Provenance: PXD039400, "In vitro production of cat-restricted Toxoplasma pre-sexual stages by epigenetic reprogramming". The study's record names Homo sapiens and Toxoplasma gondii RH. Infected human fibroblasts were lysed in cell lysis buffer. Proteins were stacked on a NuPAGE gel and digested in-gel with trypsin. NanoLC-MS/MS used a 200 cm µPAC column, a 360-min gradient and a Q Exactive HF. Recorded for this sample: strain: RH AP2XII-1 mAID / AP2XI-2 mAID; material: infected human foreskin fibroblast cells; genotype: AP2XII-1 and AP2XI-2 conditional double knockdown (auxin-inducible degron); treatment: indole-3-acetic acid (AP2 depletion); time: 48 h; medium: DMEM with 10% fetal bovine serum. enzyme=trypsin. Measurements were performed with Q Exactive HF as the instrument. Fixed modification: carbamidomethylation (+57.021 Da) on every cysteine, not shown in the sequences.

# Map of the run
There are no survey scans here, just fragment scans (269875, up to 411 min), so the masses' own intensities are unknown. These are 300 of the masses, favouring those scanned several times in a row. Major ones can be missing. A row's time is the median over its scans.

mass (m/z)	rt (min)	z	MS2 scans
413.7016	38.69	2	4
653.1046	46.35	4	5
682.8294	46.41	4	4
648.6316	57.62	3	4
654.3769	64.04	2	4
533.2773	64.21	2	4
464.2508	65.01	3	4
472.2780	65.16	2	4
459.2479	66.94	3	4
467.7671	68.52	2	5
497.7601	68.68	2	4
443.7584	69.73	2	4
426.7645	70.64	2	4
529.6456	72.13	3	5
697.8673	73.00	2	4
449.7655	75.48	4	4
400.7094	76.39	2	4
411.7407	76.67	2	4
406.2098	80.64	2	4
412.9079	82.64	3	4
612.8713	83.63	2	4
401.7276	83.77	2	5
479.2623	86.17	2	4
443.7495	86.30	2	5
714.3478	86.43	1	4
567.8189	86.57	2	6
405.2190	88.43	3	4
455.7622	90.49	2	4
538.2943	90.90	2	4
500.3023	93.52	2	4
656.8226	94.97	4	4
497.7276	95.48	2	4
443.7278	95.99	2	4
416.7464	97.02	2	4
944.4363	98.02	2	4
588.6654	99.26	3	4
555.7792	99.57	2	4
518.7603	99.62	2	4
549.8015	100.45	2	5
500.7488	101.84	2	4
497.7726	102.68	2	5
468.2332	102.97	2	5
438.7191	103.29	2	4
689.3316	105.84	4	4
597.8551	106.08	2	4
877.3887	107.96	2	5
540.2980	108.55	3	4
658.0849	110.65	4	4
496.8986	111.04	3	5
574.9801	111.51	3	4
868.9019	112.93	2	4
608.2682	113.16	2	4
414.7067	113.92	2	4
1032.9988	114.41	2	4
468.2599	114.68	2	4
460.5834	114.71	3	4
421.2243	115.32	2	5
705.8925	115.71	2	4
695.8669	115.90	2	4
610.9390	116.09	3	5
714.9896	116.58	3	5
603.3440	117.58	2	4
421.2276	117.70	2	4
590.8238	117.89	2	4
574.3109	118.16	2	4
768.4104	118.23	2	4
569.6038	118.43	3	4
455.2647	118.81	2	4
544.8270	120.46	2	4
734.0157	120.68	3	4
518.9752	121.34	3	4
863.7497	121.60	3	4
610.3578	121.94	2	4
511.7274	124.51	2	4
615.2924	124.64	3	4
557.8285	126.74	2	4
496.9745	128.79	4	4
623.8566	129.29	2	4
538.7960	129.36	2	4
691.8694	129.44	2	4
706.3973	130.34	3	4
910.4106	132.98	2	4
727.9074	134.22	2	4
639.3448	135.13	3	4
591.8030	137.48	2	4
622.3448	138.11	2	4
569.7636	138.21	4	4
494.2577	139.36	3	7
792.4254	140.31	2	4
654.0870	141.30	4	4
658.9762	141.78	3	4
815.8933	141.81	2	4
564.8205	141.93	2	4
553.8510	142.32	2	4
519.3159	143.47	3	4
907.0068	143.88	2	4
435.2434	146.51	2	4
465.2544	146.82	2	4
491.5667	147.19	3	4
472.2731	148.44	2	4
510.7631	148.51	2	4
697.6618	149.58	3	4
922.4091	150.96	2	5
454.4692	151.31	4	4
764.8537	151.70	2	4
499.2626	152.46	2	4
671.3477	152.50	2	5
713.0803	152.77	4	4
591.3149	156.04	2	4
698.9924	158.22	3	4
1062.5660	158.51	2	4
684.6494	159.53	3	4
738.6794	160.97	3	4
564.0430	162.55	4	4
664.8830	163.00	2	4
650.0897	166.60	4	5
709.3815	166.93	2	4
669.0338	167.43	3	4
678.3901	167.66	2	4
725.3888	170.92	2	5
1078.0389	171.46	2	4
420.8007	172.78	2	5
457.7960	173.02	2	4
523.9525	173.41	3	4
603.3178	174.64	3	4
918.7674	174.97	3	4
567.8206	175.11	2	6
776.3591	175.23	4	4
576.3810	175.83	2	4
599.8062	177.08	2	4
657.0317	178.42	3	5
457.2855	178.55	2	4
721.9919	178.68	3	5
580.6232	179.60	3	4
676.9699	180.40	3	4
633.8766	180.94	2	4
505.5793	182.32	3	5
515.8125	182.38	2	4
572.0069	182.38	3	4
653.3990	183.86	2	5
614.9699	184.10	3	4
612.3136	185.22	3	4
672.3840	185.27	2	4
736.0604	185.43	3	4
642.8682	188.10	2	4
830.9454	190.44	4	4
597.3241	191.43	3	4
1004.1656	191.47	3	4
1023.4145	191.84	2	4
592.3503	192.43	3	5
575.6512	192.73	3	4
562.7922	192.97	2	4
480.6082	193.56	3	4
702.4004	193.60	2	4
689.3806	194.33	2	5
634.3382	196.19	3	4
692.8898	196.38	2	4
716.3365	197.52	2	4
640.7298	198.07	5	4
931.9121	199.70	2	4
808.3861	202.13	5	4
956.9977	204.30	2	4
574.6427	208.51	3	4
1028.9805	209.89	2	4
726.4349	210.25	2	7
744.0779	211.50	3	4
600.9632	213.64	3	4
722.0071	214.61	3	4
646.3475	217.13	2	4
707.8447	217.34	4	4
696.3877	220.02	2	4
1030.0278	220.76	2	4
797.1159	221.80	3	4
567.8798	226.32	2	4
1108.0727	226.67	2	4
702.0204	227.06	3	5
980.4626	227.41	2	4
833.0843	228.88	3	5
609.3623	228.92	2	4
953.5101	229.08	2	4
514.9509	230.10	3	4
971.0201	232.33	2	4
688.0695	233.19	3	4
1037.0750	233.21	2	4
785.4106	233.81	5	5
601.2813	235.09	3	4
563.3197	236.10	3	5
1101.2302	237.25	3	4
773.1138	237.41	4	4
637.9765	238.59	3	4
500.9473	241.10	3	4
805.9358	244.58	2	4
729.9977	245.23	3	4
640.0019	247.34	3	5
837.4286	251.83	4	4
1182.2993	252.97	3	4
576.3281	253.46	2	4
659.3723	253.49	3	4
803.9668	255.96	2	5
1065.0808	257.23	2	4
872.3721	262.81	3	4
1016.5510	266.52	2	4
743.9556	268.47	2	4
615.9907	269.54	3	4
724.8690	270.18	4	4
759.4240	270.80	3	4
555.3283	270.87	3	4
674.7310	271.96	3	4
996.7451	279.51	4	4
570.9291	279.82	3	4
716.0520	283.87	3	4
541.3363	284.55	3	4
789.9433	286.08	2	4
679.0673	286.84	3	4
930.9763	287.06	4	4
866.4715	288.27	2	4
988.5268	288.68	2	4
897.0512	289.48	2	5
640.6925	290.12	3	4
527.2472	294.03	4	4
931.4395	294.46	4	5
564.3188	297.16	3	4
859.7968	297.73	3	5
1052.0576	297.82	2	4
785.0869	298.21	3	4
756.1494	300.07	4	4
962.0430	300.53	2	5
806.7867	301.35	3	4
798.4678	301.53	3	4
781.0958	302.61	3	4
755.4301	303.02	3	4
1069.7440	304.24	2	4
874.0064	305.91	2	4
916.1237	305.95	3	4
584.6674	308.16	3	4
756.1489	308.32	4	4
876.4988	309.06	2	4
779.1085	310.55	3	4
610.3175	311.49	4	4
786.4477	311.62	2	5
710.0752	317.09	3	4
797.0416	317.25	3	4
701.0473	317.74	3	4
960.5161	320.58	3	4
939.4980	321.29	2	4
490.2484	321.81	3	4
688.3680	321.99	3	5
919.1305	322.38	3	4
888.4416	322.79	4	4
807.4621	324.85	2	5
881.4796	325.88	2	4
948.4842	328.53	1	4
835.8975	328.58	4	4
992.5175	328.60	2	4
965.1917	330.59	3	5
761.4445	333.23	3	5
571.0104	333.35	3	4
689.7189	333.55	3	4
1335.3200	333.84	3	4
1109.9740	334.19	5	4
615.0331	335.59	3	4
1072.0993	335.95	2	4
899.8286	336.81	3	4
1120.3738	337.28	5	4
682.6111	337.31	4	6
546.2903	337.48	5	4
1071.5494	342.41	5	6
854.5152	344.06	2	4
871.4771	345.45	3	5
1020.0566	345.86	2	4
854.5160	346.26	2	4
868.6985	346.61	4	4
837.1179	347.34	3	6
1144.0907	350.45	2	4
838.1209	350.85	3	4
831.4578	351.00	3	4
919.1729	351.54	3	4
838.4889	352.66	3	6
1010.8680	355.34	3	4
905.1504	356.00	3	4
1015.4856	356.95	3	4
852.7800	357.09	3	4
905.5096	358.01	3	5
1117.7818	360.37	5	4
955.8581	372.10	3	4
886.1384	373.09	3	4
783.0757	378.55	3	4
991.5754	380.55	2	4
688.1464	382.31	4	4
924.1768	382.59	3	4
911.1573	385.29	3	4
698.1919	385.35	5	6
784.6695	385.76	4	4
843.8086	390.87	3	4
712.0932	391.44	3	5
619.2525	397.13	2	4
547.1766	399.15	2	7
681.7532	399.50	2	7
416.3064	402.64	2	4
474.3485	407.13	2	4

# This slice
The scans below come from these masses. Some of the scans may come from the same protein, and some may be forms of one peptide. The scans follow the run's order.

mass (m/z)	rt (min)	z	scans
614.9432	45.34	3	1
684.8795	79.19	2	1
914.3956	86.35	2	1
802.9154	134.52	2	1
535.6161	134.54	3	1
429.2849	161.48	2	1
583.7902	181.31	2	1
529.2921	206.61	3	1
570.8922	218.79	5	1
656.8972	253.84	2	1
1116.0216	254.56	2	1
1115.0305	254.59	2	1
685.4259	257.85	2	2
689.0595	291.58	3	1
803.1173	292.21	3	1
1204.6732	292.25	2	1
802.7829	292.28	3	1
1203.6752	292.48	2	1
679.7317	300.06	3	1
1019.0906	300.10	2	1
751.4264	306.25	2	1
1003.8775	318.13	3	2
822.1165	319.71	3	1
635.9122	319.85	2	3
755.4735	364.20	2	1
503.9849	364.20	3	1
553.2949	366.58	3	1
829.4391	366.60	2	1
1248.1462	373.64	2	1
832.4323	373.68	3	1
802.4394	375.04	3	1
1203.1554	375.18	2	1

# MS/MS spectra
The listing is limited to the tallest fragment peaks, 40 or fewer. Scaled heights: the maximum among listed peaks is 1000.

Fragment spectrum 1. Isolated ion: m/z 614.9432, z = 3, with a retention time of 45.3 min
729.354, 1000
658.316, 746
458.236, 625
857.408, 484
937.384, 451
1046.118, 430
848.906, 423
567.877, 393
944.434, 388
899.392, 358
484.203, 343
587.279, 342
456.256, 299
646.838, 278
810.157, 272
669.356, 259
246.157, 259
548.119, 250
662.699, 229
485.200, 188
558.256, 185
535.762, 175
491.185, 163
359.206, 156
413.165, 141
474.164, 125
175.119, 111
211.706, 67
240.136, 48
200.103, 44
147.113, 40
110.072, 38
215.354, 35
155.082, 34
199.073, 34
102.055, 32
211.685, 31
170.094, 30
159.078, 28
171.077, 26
Suggested sequence: AGAPGEEASESGAAAEPDAR, 90%
From: HEAT repeat-containing protein (TGRH88_039570, A0A7J6K070, Toxoplasma gondii)
Labelled peaks:
102.055: imm E
155.082: internal PG
159.078: internal AS
175.119: y1
200.103: b3
246.157: y2
413.165: internal PGEE
458.236: y4
484.203: internal PGEEA
587.279: y5
658.316: y6
729.354: y7
857.408: y9

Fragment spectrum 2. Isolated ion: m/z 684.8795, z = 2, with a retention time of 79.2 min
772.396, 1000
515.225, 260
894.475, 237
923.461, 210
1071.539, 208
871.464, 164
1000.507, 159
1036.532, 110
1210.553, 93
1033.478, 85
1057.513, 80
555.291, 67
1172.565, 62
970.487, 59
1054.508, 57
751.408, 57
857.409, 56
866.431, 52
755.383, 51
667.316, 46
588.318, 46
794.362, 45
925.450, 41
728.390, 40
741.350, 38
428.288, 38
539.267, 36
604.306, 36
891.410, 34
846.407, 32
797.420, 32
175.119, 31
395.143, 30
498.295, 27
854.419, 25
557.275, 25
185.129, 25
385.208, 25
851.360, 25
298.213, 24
Suggested sequence: ALLAEVPAPSASSR, 99%
From: HEAT repeat-containing protein (TGRH88_039570, A0A7J6K070, Toxoplasma gondii)
Labelled peaks:
175.119: y1
185.129: b2
298.213: b3
498.295: b5
604.306: y6
772.396: y8
871.464: y9
1000.507: y10
1071.539: y11

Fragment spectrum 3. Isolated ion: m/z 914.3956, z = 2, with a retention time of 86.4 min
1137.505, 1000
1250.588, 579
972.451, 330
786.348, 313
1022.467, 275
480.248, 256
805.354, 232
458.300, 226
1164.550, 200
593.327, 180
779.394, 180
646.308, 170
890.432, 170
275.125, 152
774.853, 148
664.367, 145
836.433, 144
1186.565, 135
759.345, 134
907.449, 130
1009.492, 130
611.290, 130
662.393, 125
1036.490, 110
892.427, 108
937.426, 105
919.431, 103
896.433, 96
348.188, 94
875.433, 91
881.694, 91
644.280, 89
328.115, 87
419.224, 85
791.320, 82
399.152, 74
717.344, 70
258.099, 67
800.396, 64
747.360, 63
Suggested sequence: ETDACLDDQDALGFEK isolated at M+1, 99%
From: HEAT repeat-containing protein (TGRH88_039570, A0A7J6K070, Toxoplasma gondii)
Labelled peaks:
328.115: b3-H2O
399.152: b4-H2O
480.248: y4
593.327: y5
664.367: y6
779.394: y7
890.432: y8-NH3
907.449: y8
1022.467: y9
1137.505: y10
1250.588: y11

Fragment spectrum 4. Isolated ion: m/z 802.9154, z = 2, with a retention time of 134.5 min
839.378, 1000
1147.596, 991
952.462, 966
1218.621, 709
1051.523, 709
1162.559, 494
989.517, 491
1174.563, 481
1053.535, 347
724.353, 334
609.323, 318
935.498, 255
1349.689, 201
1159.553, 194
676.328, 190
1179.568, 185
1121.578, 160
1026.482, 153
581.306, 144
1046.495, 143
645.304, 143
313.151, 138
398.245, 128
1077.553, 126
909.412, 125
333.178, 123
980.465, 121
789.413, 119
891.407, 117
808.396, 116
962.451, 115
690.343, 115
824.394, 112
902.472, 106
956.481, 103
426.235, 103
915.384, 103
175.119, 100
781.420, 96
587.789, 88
Suggested sequence: SLWASASLLDEKER, 90%
From: HEAT repeat-containing protein (TGRH88_039570, A0A7J6K070, Toxoplasma gondii)
Labelled peaks:
175.119: y1
676.328: y5
789.413: y6
989.517: y8
1147.596: y10
1218.621: y11

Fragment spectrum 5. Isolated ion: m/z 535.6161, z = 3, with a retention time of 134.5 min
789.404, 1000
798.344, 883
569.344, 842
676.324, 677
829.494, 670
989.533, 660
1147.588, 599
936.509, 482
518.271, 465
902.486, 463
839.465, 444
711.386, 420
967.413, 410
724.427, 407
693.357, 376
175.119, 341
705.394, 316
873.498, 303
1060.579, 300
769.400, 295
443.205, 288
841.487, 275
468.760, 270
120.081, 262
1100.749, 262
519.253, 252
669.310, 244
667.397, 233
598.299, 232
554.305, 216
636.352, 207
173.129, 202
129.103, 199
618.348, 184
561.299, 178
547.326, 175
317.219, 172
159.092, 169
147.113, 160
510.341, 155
The same neutral mass as scan 4, at another charge and at about the same time. Shared peaks include that scan's y1, y5, y6, y8 and y10.
Suggested sequence: SLWASASLLDEKER, 99%
From: HEAT repeat-containing protein (TGRH88_039570, A0A7J6K070, Toxoplasma gondii)
Labelled peaks:
159.092: imm W
173.129: a2
175.119: y1
561.299: y4
598.299: b6-H2O
676.324: y5
789.404: y6
902.486: y7
989.533: y8
1060.579: y9
1147.588: y10

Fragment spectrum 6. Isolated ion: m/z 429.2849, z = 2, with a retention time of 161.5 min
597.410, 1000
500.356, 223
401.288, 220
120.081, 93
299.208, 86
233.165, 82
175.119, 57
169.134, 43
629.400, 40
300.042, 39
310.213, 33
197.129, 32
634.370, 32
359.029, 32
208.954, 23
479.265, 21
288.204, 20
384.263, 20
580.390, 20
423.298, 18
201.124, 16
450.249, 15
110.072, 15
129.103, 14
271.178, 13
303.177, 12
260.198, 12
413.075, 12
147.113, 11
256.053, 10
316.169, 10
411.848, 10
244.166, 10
Suggested sequence: FLPVLLR, 99%
From: HEAT repeat-containing protein (TGRH88_039570, A0A7J6K070, Toxoplasma gondii)
Labelled peaks:
120.081: imm F
169.134: internal PV-CO
175.119: y1
197.129: internal PV
233.165: a2
271.178: y2-NH3
288.204: y2
299.208: y5++
310.213: internal LPV
384.263: y3-NH3
401.288: y3
423.298: internal LPVL
500.356: y4
597.410: y5

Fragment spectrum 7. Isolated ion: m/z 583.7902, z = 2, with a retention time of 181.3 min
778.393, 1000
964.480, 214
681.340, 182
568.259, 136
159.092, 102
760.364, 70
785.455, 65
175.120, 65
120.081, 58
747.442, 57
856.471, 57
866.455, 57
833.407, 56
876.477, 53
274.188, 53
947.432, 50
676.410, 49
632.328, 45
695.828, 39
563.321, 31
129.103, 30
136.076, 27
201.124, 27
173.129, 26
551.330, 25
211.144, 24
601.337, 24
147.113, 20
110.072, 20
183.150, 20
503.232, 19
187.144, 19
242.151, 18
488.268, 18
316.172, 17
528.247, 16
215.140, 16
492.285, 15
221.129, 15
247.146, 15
Suggested sequence: TTWPLFMDR, 99%
From: HEAT repeat-containing protein (TGRH88_039570, A0A7J6K070, Toxoplasma gondii)
Labelled peaks:
120.081: imm F
159.092: imm W
175.120: y1
183.150: internal PL-CO
211.144: internal PL
568.259: y4
681.340: y5
778.393: y6
947.432: y7-NH3
964.480: y7

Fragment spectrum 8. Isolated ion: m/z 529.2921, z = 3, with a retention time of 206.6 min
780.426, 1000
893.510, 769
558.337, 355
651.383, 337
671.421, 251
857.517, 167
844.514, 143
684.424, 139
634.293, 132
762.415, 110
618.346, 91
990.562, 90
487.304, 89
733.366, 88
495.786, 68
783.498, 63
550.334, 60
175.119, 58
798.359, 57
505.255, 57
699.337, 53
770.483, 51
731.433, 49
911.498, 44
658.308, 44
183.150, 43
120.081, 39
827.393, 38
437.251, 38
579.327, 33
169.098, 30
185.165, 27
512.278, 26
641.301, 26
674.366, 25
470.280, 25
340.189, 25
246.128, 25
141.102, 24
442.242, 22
Suggested sequence: LTEENAASVLAQLAR, 99%
From: HEAT repeat-containing protein (TGRH88_039570, A0A7J6K070, Toxoplasma gondii)
Labelled peaks:
175.119: y1
470.280: y4-NH3
487.304: y4
558.337: y5
658.308: b6
671.421: y6
770.483: y7
798.359: b8-H2O
857.517: y8

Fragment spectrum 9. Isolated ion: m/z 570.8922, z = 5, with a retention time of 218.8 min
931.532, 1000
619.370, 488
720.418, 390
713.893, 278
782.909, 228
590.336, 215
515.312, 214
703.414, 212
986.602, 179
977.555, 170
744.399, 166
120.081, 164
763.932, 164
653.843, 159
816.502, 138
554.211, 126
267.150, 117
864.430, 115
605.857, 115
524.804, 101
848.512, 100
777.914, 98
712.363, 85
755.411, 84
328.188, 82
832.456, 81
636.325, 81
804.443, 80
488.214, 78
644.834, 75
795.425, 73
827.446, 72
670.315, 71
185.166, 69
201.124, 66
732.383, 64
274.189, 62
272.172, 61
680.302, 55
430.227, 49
Suggested sequence: FFQDLGDAHAALSAVEEAEKTPHLPR isolated at M+1, 90%
From: HEAT repeat-containing protein (TGRH88_039570, A0A7J6K070, Toxoplasma gondii)
Labelled peaks:
120.081: imm F
267.150: a2
272.172: y2
430.227: internal AEKT
524.804: y9++
619.370: y5
644.834: y11-H2O++
653.843: y11++
720.418: y6
848.512: y7
977.555: y8

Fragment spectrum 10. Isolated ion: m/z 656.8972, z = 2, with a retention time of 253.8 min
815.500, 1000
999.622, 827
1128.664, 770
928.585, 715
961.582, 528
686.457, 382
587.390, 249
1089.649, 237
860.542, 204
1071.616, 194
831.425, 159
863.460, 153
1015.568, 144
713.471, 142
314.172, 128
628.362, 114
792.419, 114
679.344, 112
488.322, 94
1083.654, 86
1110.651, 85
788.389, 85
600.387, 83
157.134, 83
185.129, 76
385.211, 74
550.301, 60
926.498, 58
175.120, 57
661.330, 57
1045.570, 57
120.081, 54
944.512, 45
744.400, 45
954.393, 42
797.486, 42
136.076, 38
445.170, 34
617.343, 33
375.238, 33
Suggested sequence: ALEALEVVLLSR, 99%
From: HEAT repeat-containing protein (TGRH88_039570, A0A7J6K070, Toxoplasma gondii)
Labelled peaks:
157.134: a2
175.120: y1
185.129: b2
314.172: b3
375.238: y3
385.211: b4
488.322: y4
587.390: y5
686.457: y6
797.486: y7-H2O
815.500: y7
928.585: y8
999.622: y9
1110.651: y10-H2O
1128.664: y10

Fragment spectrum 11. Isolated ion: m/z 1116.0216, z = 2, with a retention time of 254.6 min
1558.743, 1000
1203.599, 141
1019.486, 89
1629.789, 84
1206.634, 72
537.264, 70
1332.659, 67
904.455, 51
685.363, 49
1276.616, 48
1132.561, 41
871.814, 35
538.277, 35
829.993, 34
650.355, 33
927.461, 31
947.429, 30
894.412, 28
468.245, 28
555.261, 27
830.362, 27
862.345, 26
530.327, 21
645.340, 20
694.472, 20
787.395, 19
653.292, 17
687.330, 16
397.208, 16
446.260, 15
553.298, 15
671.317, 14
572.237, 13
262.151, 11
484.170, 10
Suggested sequence: AVNGEEAPEEALDCVDEILR isolated at M+2, 65%; else AVN[Deamidated]GEEAPEEALDCVDEILR isolated at M+1, 25%
Either deamidation, or the instrument picked a heavier isotope.
From: HEAT repeat-containing protein (TGRH88_039570, A0A7J6K070, Toxoplasma gondii)
Labelled peaks under the best match:
530.327: y4
653.292: b7-H2O
904.455: y7
1019.486: y8
1132.561: y9
1203.599: y10
1332.659: y11
1558.743: y13
1629.789: y14

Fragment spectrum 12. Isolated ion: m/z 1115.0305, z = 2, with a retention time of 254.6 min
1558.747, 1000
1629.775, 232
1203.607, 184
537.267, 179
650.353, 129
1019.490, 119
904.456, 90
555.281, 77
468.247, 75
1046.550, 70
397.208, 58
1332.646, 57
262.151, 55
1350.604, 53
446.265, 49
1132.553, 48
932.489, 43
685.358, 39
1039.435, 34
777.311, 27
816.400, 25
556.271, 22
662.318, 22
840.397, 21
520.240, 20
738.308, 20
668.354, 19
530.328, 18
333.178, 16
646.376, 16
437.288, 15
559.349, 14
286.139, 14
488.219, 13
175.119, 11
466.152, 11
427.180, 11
Suggested sequence: AVNGEEAPEEALDCVDEILR, 90%
From: HEAT repeat-containing protein (TGRH88_039570, A0A7J6K070, Toxoplasma gondii)
Labelled peaks:
175.119: y1
427.180: internal EEAP
488.219: internal LDCV
530.328: y4
904.456: y7
1019.490: y8
1132.553: y9
1203.607: y10
1332.646: y11
1558.747: y13
1629.775: y14

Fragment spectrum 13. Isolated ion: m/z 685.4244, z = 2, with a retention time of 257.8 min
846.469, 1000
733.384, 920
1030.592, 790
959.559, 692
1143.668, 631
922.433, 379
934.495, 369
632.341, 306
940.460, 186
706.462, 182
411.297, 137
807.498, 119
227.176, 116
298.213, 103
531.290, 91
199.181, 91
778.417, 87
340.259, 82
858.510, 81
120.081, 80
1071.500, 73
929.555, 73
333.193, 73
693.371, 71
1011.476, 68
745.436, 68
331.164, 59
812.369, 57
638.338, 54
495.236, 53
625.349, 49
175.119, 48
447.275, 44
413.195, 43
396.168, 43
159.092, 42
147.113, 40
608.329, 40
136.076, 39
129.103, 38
Suggested sequence: LLLALLTTGEIGR, 99%
From: HEAT repeat-containing protein (TGRH88_039570, A0A7J6K070, Toxoplasma gondii)
Labelled peaks:
175.119: y1
199.181: a2
227.176: b2
298.213: internal LLA
340.259: b3
411.297: b4
531.290: y5
632.341: y6
733.384: y7
846.469: y8
959.559: y9
1030.592: y10
1143.668: y11
Looks chimeric with: QHFVLAEDMLEVSGPCLTPHIVLK/4 at m/z 684.11, with y1 147.113, b3 413.195, b5 625.349, y6 706.462, b8 940.460, b9 1071.500

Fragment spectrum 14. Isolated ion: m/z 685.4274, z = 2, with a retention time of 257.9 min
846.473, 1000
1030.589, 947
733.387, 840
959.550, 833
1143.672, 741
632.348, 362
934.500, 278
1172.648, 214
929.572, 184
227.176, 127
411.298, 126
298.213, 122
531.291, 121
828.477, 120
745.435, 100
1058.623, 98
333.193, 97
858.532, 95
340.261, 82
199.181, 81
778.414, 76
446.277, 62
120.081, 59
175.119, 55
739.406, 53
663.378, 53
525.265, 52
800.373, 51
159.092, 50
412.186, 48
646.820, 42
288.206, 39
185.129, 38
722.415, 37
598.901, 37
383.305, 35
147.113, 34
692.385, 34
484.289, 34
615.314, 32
The same precursor as scan 13 and at about the same time. The peaks in common include that scan's y1, y5, y6, y7, y8, y9, y10 and y11.
Suggested sequence: LLLALLTTGEIGR, 99%
From: HEAT repeat-containing protein (TGRH88_039570, A0A7J6K070, Toxoplasma gondii)
Labelled peaks:
175.119: y1
185.129: internal LA
199.181: a2
227.176: b2
298.213: internal LLA
340.261: b3
383.305: a4
411.298: b4
531.291: y5
615.314: y6-NH3
632.348: y6
733.387: y7
846.473: y8
959.550: y9
1030.589: y10
1143.672: y11

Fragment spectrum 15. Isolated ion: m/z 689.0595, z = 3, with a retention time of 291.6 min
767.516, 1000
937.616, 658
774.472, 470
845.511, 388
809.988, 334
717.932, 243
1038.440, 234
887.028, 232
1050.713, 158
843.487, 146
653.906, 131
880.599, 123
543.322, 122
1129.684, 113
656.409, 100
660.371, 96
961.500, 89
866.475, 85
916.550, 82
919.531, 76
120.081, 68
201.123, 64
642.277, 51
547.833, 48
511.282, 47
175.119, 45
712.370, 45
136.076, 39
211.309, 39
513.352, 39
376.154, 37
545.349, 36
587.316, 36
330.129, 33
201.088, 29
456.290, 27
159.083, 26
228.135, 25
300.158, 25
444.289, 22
Suggested sequence: DLM[Oxidation]AALQVLVGLPRPGGVSR, 90%
From: HEAT repeat-containing protein (TGRH88_039570, A0A7J6K070, Toxoplasma gondii)
Labelled peaks:
175.119: y1
201.123: a2
376.154: b3
653.906: y13++
717.932: y14++
774.472: y15++
809.988: y16++
845.511: y17++

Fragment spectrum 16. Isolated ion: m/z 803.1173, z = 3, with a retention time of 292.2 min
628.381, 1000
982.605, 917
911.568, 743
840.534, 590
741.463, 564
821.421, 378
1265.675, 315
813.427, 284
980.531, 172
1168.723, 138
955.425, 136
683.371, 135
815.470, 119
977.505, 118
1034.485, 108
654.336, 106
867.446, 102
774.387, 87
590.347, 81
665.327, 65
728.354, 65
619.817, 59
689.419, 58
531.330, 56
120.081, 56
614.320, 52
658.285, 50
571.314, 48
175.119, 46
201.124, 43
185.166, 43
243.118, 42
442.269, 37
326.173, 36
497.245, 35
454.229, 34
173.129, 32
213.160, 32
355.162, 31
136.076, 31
Suggested sequence: LVSAAELEGPEAASVAAVLPSLVGR isolated at M+1, 99%
From: HEAT repeat-containing protein (TGRH88_039570, A0A7J6K070, Toxoplasma gondii)
Labelled peaks:
173.129: internal SL-CO
175.119: y1
185.166: a2
201.124: internal SL
213.160: b2
355.162: internal GPEA
442.269: b5
531.330: y5
571.314: b6
628.381: y6
741.463: y7
813.427: b8
840.534: y8
911.568: y9
982.605: y10
1168.723: y12

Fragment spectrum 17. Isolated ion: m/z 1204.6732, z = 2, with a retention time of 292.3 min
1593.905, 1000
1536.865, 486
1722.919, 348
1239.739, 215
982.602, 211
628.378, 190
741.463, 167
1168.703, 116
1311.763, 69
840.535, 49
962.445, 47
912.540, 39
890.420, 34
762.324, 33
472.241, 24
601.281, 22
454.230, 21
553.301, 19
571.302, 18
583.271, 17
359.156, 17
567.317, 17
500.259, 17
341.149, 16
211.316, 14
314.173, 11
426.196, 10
Suggested sequence: LVSAAELEGPEAASVAAVLPSLVGR isolated at M+2, 90%
From: HEAT repeat-containing protein (TGRH88_039570, A0A7J6K070, Toxoplasma gondii)
Labelled peaks:
314.173: internal AEL
359.156: internal SAAE
553.301: b6-H2O
571.302: b6
628.378: y6
741.463: y7
840.535: y8
982.602: y10
1168.703: y12
1239.739: y13
1536.865: y16
1593.905: y17
1722.919: y18

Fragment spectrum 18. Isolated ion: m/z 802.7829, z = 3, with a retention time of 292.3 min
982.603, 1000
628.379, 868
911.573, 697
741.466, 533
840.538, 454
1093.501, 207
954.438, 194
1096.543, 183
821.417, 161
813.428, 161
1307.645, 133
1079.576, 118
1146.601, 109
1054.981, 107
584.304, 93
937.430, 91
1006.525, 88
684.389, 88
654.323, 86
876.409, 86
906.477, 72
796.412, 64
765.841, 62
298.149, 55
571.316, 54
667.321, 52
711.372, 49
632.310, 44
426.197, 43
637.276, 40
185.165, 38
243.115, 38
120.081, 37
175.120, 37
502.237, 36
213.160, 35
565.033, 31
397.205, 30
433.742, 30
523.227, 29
Suggested sequence: LVSAAELEGPEAASVAAVLPSLVGR, 90%
From: HEAT repeat-containing protein (TGRH88_039570, A0A7J6K070, Toxoplasma gondii)
Labelled peaks:
175.120: y1
185.165: a2
213.160: b2
571.316: b6
628.379: y6
684.389: b7
741.466: y7
813.428: b8
840.538: y8
911.573: y9
982.603: y10
1096.543: b11
1307.645: b14-H2O

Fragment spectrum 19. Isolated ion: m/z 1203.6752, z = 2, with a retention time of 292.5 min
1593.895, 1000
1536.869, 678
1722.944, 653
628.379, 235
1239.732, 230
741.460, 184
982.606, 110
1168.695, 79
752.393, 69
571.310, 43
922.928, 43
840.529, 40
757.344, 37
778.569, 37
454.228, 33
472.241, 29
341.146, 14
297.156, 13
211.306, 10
Same neutral mass as scan 18, in a different charge state and at about the same time. Shared peaks include scan 18's b6, y6, y7, y8 and y10.
Suggested sequence: LVSAAELEGPEAASVAAVLPSLVGR, 90%
From: HEAT repeat-containing protein (TGRH88_039570, A0A7J6K070, Toxoplasma gondii)
Labelled peaks:
571.310: b6
628.379: y6
741.460: y7
840.529: y8
982.606: y10
1168.695: y12
1239.732: y13
1536.869: y16
1593.895: y17
1722.944: y18

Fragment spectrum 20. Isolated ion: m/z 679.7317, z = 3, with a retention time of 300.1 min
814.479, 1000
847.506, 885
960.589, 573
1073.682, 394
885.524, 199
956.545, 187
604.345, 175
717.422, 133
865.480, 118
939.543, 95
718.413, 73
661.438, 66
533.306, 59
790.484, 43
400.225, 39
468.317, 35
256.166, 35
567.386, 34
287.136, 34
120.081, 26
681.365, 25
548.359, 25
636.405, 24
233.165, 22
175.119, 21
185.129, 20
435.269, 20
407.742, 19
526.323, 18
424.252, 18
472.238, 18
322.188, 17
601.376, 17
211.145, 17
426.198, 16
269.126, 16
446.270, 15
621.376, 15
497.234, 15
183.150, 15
Suggested sequence: LAALVVSVADAAAAPLASAVTR, 99%
From: HEAT repeat-containing protein (TGRH88_039570, A0A7J6K070, Toxoplasma gondii)
Labelled peaks:
175.119: y1
183.150: internal PL-CO
185.129: b2
211.145: internal PL
256.166: b3
407.742: y8++
446.270: y4
468.317: b5
533.306: y5
567.386: b6
604.345: y6
636.405: b7-H2O
717.422: y7
814.479: y8
885.524: y9
939.543: b10
956.545: y10

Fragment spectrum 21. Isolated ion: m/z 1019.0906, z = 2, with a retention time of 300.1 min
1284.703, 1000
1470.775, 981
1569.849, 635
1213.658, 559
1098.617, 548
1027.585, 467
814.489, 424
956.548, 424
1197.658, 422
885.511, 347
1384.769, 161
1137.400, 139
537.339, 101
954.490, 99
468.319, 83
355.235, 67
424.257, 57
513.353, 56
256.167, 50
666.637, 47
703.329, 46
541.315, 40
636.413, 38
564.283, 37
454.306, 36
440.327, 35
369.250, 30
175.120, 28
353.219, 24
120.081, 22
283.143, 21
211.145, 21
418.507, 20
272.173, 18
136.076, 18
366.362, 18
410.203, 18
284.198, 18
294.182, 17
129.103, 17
Same neutral mass as scan 20, at another charge and at about the same time. Recurring here: scan 20's b3, b5, y1, y8, y9 and y10.
Suggested sequence: LAALVVSVADAAAAPLASAVTR, 99%
From: HEAT repeat-containing protein (TGRH88_039570, A0A7J6K070, Toxoplasma gondii)
Labelled peaks:
175.120: y1
211.145: internal PL
256.167: b3
284.198: internal ALV
353.219: internal AAPL
355.235: internal AALV
369.250: b4
468.319: b5
636.413: b7-H2O
814.489: y8
885.511: y9
956.548: y10
1027.585: y11
1098.617: y12
1213.658: y13
1284.703: y14
1470.775: y16
1569.849: y17

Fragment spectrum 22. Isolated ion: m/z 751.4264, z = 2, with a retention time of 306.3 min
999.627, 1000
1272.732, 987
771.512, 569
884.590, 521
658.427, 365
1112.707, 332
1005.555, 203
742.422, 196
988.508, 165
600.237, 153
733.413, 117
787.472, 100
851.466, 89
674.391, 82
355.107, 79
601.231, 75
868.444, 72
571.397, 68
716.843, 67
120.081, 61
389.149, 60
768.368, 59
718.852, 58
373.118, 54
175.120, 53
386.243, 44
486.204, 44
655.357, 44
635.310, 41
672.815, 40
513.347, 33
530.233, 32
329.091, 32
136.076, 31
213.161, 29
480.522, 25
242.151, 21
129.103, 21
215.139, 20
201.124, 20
Suggested sequence: QTCLDILSALVLR, 99%
From: HEAT repeat-containing protein (TGRH88_039570, A0A7J6K070, Toxoplasma gondii)
Labelled peaks:
175.120: y1
201.124: internal LS
213.161: internal LV
373.118: b3-NH3
389.149: internal CLD
486.204: b4-NH3
571.397: y5
601.231: b5-NH3
658.427: y6
742.422: precursor-H2O++
771.512: y7
884.590: y8
999.627: y9
1112.707: y10
1272.732: y11

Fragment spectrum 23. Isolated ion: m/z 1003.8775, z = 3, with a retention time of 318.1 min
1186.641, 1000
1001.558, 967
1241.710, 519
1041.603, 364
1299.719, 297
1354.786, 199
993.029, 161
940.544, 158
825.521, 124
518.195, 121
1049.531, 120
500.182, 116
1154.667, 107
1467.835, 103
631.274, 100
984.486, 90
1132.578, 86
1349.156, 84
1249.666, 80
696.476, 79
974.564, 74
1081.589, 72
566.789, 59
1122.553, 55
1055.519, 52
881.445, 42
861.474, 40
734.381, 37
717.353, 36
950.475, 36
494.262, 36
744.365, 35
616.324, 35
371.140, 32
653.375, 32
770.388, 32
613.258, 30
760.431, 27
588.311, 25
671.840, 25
Suggested sequence: GAIGELHQTAATVFAGSVLPDLTGTLATAAR, 90%
From: HEAT repeat-containing protein (TGRH88_039570, A0A7J6K070, Toxoplasma gondii)
Labelled peaks:
566.789: b12-H2O++
616.324: b13-H2O++
734.381: b15++
760.431: y8
861.474: y9
974.564: y10
1049.531: b11
1132.578: b12-H2O
1186.641: y12
1249.666: b13
1299.719: y13
1467.835: y15-H2O

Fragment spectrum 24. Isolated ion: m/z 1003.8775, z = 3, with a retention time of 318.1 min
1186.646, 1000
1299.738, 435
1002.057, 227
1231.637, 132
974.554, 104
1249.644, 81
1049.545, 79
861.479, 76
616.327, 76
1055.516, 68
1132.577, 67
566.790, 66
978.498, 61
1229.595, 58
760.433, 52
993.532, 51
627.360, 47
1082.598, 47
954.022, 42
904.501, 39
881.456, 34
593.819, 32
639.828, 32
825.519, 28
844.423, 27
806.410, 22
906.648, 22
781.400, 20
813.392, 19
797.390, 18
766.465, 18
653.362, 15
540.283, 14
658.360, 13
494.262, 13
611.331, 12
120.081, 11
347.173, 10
Same precursor as scan 23 and at about the same time. Recurring here: scan 23's b11, b13, y8, y9, y10, y12 and y13.
Suggested sequence: GAIGELHQTAATVFAGSVLPDLTGTLATAAR, 90%
From: HEAT repeat-containing protein (TGRH88_039570, A0A7J6K070, Toxoplasma gondii)
Labelled peaks:
120.081: imm F
566.790: b12-H2O++
593.819: y12++
616.327: b13-H2O++
760.433: y8
797.390: b17-H2O++
806.410: b8
861.479: y9
974.554: y10
978.498: b10
1049.545: b11
1132.577: b12-H2O
1186.646: y12
1231.637: b13-H2O
1249.644: b13
1299.738: y13

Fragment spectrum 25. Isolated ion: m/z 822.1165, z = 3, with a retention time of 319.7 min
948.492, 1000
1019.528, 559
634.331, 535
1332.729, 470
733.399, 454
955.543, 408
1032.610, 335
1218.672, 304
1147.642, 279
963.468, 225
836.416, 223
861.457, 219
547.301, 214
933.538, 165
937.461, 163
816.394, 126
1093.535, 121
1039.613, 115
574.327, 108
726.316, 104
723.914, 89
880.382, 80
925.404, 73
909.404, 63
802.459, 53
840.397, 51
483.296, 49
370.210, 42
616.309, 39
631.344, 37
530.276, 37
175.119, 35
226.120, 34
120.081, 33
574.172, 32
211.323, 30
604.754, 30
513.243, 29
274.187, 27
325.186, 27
Suggested sequence: AGVAALLSHLVDANLASQVSPQFR, 99%
From: HEAT repeat-containing protein (TGRH88_039570, A0A7J6K070, Toxoplasma gondii)
Labelled peaks:
120.081: imm F
175.119: y1
226.120: internal PQ
370.210: b5
483.296: b6
530.276: y4-NH3
547.301: y4
574.327: b12++
634.331: y5
733.399: y6
861.457: y7
948.492: y8
1019.528: y9
1032.610: b11
1147.642: b12
1218.672: b13
1332.729: b14

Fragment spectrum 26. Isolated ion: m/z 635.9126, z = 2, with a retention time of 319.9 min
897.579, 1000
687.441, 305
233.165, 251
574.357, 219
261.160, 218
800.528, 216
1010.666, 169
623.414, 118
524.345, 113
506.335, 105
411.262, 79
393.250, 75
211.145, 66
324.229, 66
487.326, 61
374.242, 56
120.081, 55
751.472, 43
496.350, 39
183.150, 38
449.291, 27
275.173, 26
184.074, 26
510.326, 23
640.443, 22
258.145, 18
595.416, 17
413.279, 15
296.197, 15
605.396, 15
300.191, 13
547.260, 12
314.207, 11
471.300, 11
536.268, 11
Suggested sequence: FLLPLISLVQK, 99%
From: HEAT repeat-containing protein (TGRH88_039570, A0A7J6K070, Toxoplasma gondii)
Labelled peaks:
120.081: imm F
183.150: internal LP-CO
211.145: internal LP
233.165: a2
258.145: y2-NH3
261.160: b2
275.173: y2
296.197: internal LIS-H2O
300.191: internal SLV
314.207: internal LIS
324.229: internal LLP
374.242: b3
411.262: internal PLIS
413.279: internal ISLV
449.291: y8++
471.300: b4
487.326: y4
524.345: internal PLISL
574.357: y5
623.414: internal PLISLV
687.441: y6
800.528: y7
897.579: b8
1010.666: y9

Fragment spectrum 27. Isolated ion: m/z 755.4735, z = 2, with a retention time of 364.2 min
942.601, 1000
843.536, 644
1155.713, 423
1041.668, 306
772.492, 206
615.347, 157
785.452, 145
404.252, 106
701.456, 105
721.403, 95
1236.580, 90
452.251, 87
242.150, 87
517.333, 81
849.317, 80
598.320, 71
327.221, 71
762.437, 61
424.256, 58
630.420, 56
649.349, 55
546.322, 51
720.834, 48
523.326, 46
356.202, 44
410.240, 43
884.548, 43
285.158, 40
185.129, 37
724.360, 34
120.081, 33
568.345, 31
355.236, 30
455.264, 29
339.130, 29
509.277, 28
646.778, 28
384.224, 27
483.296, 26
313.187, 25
Suggested sequence: LAGLNVVAAALLSGLK, 99%
From: HEAT repeat-containing protein (TGRH88_039570, A0A7J6K070, Toxoplasma gondii)
Labelled peaks:
185.129: b2
242.150: b3
285.158: internal GLN
313.187: internal NVV
355.236: b4
384.224: internal GLNV
404.252: y4
452.251: b5-NH3
517.333: y5
568.345: b6
630.420: y6
701.456: y7
772.492: y8
843.536: y9
942.601: y10
1041.668: y11
1155.713: y12

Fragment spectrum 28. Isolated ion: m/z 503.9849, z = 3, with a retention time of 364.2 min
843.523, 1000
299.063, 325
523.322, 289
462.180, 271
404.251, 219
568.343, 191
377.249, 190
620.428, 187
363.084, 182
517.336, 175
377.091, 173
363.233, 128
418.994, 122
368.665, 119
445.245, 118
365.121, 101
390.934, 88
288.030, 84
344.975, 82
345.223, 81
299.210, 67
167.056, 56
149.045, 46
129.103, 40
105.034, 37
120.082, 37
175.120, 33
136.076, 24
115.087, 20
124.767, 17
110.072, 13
Same neutral mass as scan 27, at another charge and at about the same time. The peaks in common include scan 27's b6, y4, y5 and y9.
Suggested sequence: LAGLNVVAAALLSGLK, 90%
From: HEAT repeat-containing protein (TGRH88_039570, A0A7J6K070, Toxoplasma gondii)
Labelled peaks:
129.103: y1-H2O
299.210: y3-H2O
404.251: y4
517.336: y5
568.343: b6
843.523: y9

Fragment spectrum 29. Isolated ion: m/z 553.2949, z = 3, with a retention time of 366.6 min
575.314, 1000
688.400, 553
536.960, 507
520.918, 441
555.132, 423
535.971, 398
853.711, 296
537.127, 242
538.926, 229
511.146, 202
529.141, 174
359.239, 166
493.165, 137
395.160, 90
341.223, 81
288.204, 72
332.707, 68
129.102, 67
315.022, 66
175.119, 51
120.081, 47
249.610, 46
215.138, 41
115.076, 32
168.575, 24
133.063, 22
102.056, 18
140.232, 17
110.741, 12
Suggested sequence: GVEEEALELLSEALR, 90%
From: HEAT repeat-containing protein (TGRH88_039570, A0A7J6K070, Toxoplasma gondii)
Labelled peaks:
102.056: imm E
129.102: a2
175.119: y1
288.204: y2
359.239: y3
575.314: y5
688.400: y6

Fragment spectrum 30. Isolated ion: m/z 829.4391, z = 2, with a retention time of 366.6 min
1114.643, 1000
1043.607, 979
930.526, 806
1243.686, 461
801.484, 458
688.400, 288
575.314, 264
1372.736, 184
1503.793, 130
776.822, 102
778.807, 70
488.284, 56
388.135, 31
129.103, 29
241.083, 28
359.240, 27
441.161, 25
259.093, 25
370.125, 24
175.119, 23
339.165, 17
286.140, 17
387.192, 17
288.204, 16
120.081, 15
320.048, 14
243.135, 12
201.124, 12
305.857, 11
The same neutral mass as scan 29, at another charge and at about the same time. Shared peaks include that scan's y1, y2, y3, y5 and y6.
Suggested sequence: GVEEEALELLSEALR, 99%
From: HEAT repeat-containing protein (TGRH88_039570, A0A7J6K070, Toxoplasma gondii)
Labelled peaks:
129.103: a2
175.119: y1
201.124: internal LS
241.083: internal EE-H2O
243.135: internal LE
259.093: internal EE
286.140: b3
288.204: y2
359.240: y3
370.125: internal EEE-H2O
388.135: internal EEE
488.284: y4
575.314: y5
688.400: y6
801.484: y7
930.526: y8
1043.607: y9
1114.643: y10
1243.686: y11
1372.736: y12

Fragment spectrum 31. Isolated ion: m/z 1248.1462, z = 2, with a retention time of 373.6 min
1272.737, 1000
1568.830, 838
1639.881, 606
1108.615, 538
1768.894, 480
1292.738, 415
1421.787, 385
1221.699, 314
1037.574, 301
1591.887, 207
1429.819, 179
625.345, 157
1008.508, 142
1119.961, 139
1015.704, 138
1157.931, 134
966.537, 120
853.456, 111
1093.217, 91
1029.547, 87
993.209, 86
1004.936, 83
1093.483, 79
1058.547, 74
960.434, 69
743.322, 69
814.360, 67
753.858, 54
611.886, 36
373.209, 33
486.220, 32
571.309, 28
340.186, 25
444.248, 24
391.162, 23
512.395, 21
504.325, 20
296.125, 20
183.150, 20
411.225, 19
Suggested sequence: LPDTTAQEAFEALAALVEGGPAPAR, 90%
From: HEAT repeat-containing protein (TGRH88_039570, A0A7J6K070, Toxoplasma gondii)
Labelled peaks:
183.150: a2
486.220: internal PDTTA
625.345: y7
853.456: y9
966.537: y10
1037.574: y11
1108.615: y12
1221.699: y13
1292.738: y14
1421.787: y15
1568.830: y16
1639.881: y17

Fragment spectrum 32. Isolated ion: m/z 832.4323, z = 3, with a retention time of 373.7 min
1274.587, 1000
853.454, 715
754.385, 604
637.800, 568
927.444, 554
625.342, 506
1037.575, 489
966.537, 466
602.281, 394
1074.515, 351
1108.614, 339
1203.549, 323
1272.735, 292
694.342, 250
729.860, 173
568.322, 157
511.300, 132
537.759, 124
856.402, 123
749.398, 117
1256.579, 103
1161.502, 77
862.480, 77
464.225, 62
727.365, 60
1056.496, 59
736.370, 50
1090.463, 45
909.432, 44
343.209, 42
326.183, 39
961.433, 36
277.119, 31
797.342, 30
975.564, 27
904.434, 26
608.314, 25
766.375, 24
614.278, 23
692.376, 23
The same neutral mass as scan 31, in a different charge state and at about the same time. Shared peaks include scan 31's y7, y9, y10, y11 and y12.
Suggested sequence: LPDTTAQEAFEALAALVEGGPAPAR, 90%; else PLDTTAQEAFEALAALVEGGPAPAR, 5%
Two adjacent residues could be the other way round.
From: HEAT repeat-containing protein (TGRH88_039570, A0A7J6K070, Toxoplasma gondii)
Labelled peaks under the best match:
277.119: internal FE
326.183: y3-NH3
343.209: y3
511.300: y5
568.322: y6
608.314: y7-NH3
614.278: internal PDTTAQ
625.342: y7
727.365: b7
736.370: y8-H2O
754.385: y8
853.454: y9
856.402: b8
909.432: b9-H2O
927.444: b9
966.537: y10
1037.575: y11
1056.496: b10-H2O
1074.515: b10
1108.614: y12
1203.549: b11
1256.579: b12-H2O
1274.587: b12

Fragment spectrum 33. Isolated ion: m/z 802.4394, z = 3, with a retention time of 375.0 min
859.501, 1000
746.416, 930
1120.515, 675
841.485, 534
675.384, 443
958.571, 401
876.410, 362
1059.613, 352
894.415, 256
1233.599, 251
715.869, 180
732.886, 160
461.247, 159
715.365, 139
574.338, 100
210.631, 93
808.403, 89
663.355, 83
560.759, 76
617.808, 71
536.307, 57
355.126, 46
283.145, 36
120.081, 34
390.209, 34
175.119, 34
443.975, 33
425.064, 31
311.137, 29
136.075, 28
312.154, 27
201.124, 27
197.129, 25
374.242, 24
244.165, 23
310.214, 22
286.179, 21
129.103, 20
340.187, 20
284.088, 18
Suggested sequence: TPSSFSSLSPELLTVLATLAQSR, 98%
From: HEAT repeat-containing protein (TGRH88_039570, A0A7J6K070, Toxoplasma gondii)
Labelled peaks:
120.081: imm F
175.119: y1
201.124: internal SL
340.187: internal PEL
390.209: y3
461.247: y4
675.384: y6
746.416: y7
841.485: y8-H2O
859.501: y8
876.410: b9-H2O
894.415: b9
958.571: y9
1059.613: y10
1120.515: b11
1233.599: b12

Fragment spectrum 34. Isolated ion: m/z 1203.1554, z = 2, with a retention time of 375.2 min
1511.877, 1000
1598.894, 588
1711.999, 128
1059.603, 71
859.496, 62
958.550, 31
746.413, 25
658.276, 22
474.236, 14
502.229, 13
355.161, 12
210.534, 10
Same neutral mass as scan 33, at another charge and at about the same time. Recurring here: scan 33's y7, y8, y9 and y10.
Suggested sequence: TPSSFSSLSPELLTVLATLAQSR, 90%
From: HEAT repeat-containing protein (TGRH88_039570, A0A7J6K070, Toxoplasma gondii)
Labelled peaks:
355.161: b4-H2O
502.229: b5-H2O
746.413: y7
859.496: y8
958.550: y9
1059.603: y10
1511.877: y14
1598.894: y15
1711.999: y16

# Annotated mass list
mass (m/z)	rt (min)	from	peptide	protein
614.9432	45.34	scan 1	AGAPGEEASESGAAAEPDAR	HEAT repeat-containing protein (A0A7J6K070)
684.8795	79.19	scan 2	ALLAEVPAPSASSR	HEAT repeat-containing protein (A0A7J6K070)
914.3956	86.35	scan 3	ETDACLDDQDALGFEK isolated at M+1	HEAT repeat-containing protein (A0A7J6K070)
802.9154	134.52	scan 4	SLWASASLLDEKER	HEAT repeat-containing protein (A0A7J6K070)
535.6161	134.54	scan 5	SLWASASLLDEKER	HEAT repeat-containing protein (A0A7J6K070)
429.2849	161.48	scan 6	FLPVLLR	HEAT repeat-containing protein (A0A7J6K070)
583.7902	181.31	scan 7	TTWPLFMDR	HEAT repeat-containing protein (A0A7J6K070)
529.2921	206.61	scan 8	LTEENAASVLAQLAR	HEAT repeat-containing protein (A0A7J6K070)
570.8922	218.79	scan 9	FFQDLGDAHAALSAVEEAEKTPHLPR isolated at M+1	HEAT repeat-containing protein (A0A7J6K070)
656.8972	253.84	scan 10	ALEALEVVLLSR	HEAT repeat-containing protein (A0A7J6K070)
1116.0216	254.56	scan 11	AVNGEEAPEEALDCVDEILR isolated at M+2 (uncertain)	HEAT repeat-containing protein (A0A7J6K070)
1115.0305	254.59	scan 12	AVNGEEAPEEALDCVDEILR	HEAT repeat-containing protein (A0A7J6K070)
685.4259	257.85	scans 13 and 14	LLLALLTTGEIGR	HEAT repeat-containing protein (A0A7J6K070)
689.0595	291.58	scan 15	DLM[Oxidation]AALQVLVGLPRPGGVSR	HEAT repeat-containing protein (A0A7J6K070)
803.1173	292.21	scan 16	LVSAAELEGPEAASVAAVLPSLVGR isolated at M+1	HEAT repeat-containing protein (A0A7J6K070)
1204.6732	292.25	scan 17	LVSAAELEGPEAASVAAVLPSLVGR isolated at M+2	HEAT repeat-containing protein (A0A7J6K070)
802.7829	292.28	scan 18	LVSAAELEGPEAASVAAVLPSLVGR	HEAT repeat-containing protein (A0A7J6K070)
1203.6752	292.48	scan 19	LVSAAELEGPEAASVAAVLPSLVGR	HEAT repeat-containing protein (A0A7J6K070)
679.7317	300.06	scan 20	LAALVVSVADAAAAPLASAVTR	HEAT repeat-containing protein (A0A7J6K070)
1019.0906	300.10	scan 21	LAALVVSVADAAAAPLASAVTR	HEAT repeat-containing protein (A0A7J6K070)
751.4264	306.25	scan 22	QTCLDILSALVLR	HEAT repeat-containing protein (A0A7J6K070)
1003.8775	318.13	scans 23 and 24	GAIGELHQTAATVFAGSVLPDLTGTLATAAR	HEAT repeat-containing protein (A0A7J6K070)
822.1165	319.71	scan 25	AGVAALLSHLVDANLASQVSPQFR	HEAT repeat-containing protein (A0A7J6K070)
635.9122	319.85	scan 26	FLLPLISLVQK	HEAT repeat-containing protein (A0A7J6K070)
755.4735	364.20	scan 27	LAGLNVVAAALLSGLK	HEAT repeat-containing protein (A0A7J6K070)
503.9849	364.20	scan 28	LAGLNVVAAALLSGLK	HEAT repeat-containing protein (A0A7J6K070)
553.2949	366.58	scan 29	GVEEEALELLSEALR	HEAT repeat-containing protein (A0A7J6K070)
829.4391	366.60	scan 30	GVEEEALELLSEALR	HEAT repeat-containing protein (A0A7J6K070)
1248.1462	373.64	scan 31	LPDTTAQEAFEALAALVEGGPAPAR	HEAT repeat-containing protein (A0A7J6K070)
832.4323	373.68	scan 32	LPDTTAQEAFEALAALVEGGPAPAR	HEAT repeat-containing protein (A0A7J6K070)
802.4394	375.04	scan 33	TPSSFSSLSPELLTVLATLAQSR	HEAT repeat-containing protein (A0A7J6K070)
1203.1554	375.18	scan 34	TPSSFSSLSPELLTVLATLAQSR	HEAT repeat-containing protein (A0A7J6K070)

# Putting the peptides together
- Scans 1, 2, 3, 4, 5, 6, 7, 8, 9, 10, 11, 12, 13, 14, 15, 16, 17, 18, 19, 20, 21, 22, 23, 24, 25, 26, 27, 28, 29, 30, 31, 32, 33 and 34: 22 peptides of HEAT repeat-containing protein (TGRH88_039570, A0A7J6K070, Toxoplasma gondii). These scans cover residues 65-79, 98-128, 132-146, 205-218, 341-356, 399-425, 537-552, 630-653, 751-775, 820-828, 838-849, 879-891, 986-1011, 1025-1047, 1089-1101, 1108-1132, 1150-1160, 1178-1197, 1337-1350, 1371-1390 and 1507-1528 of its 1681 residues.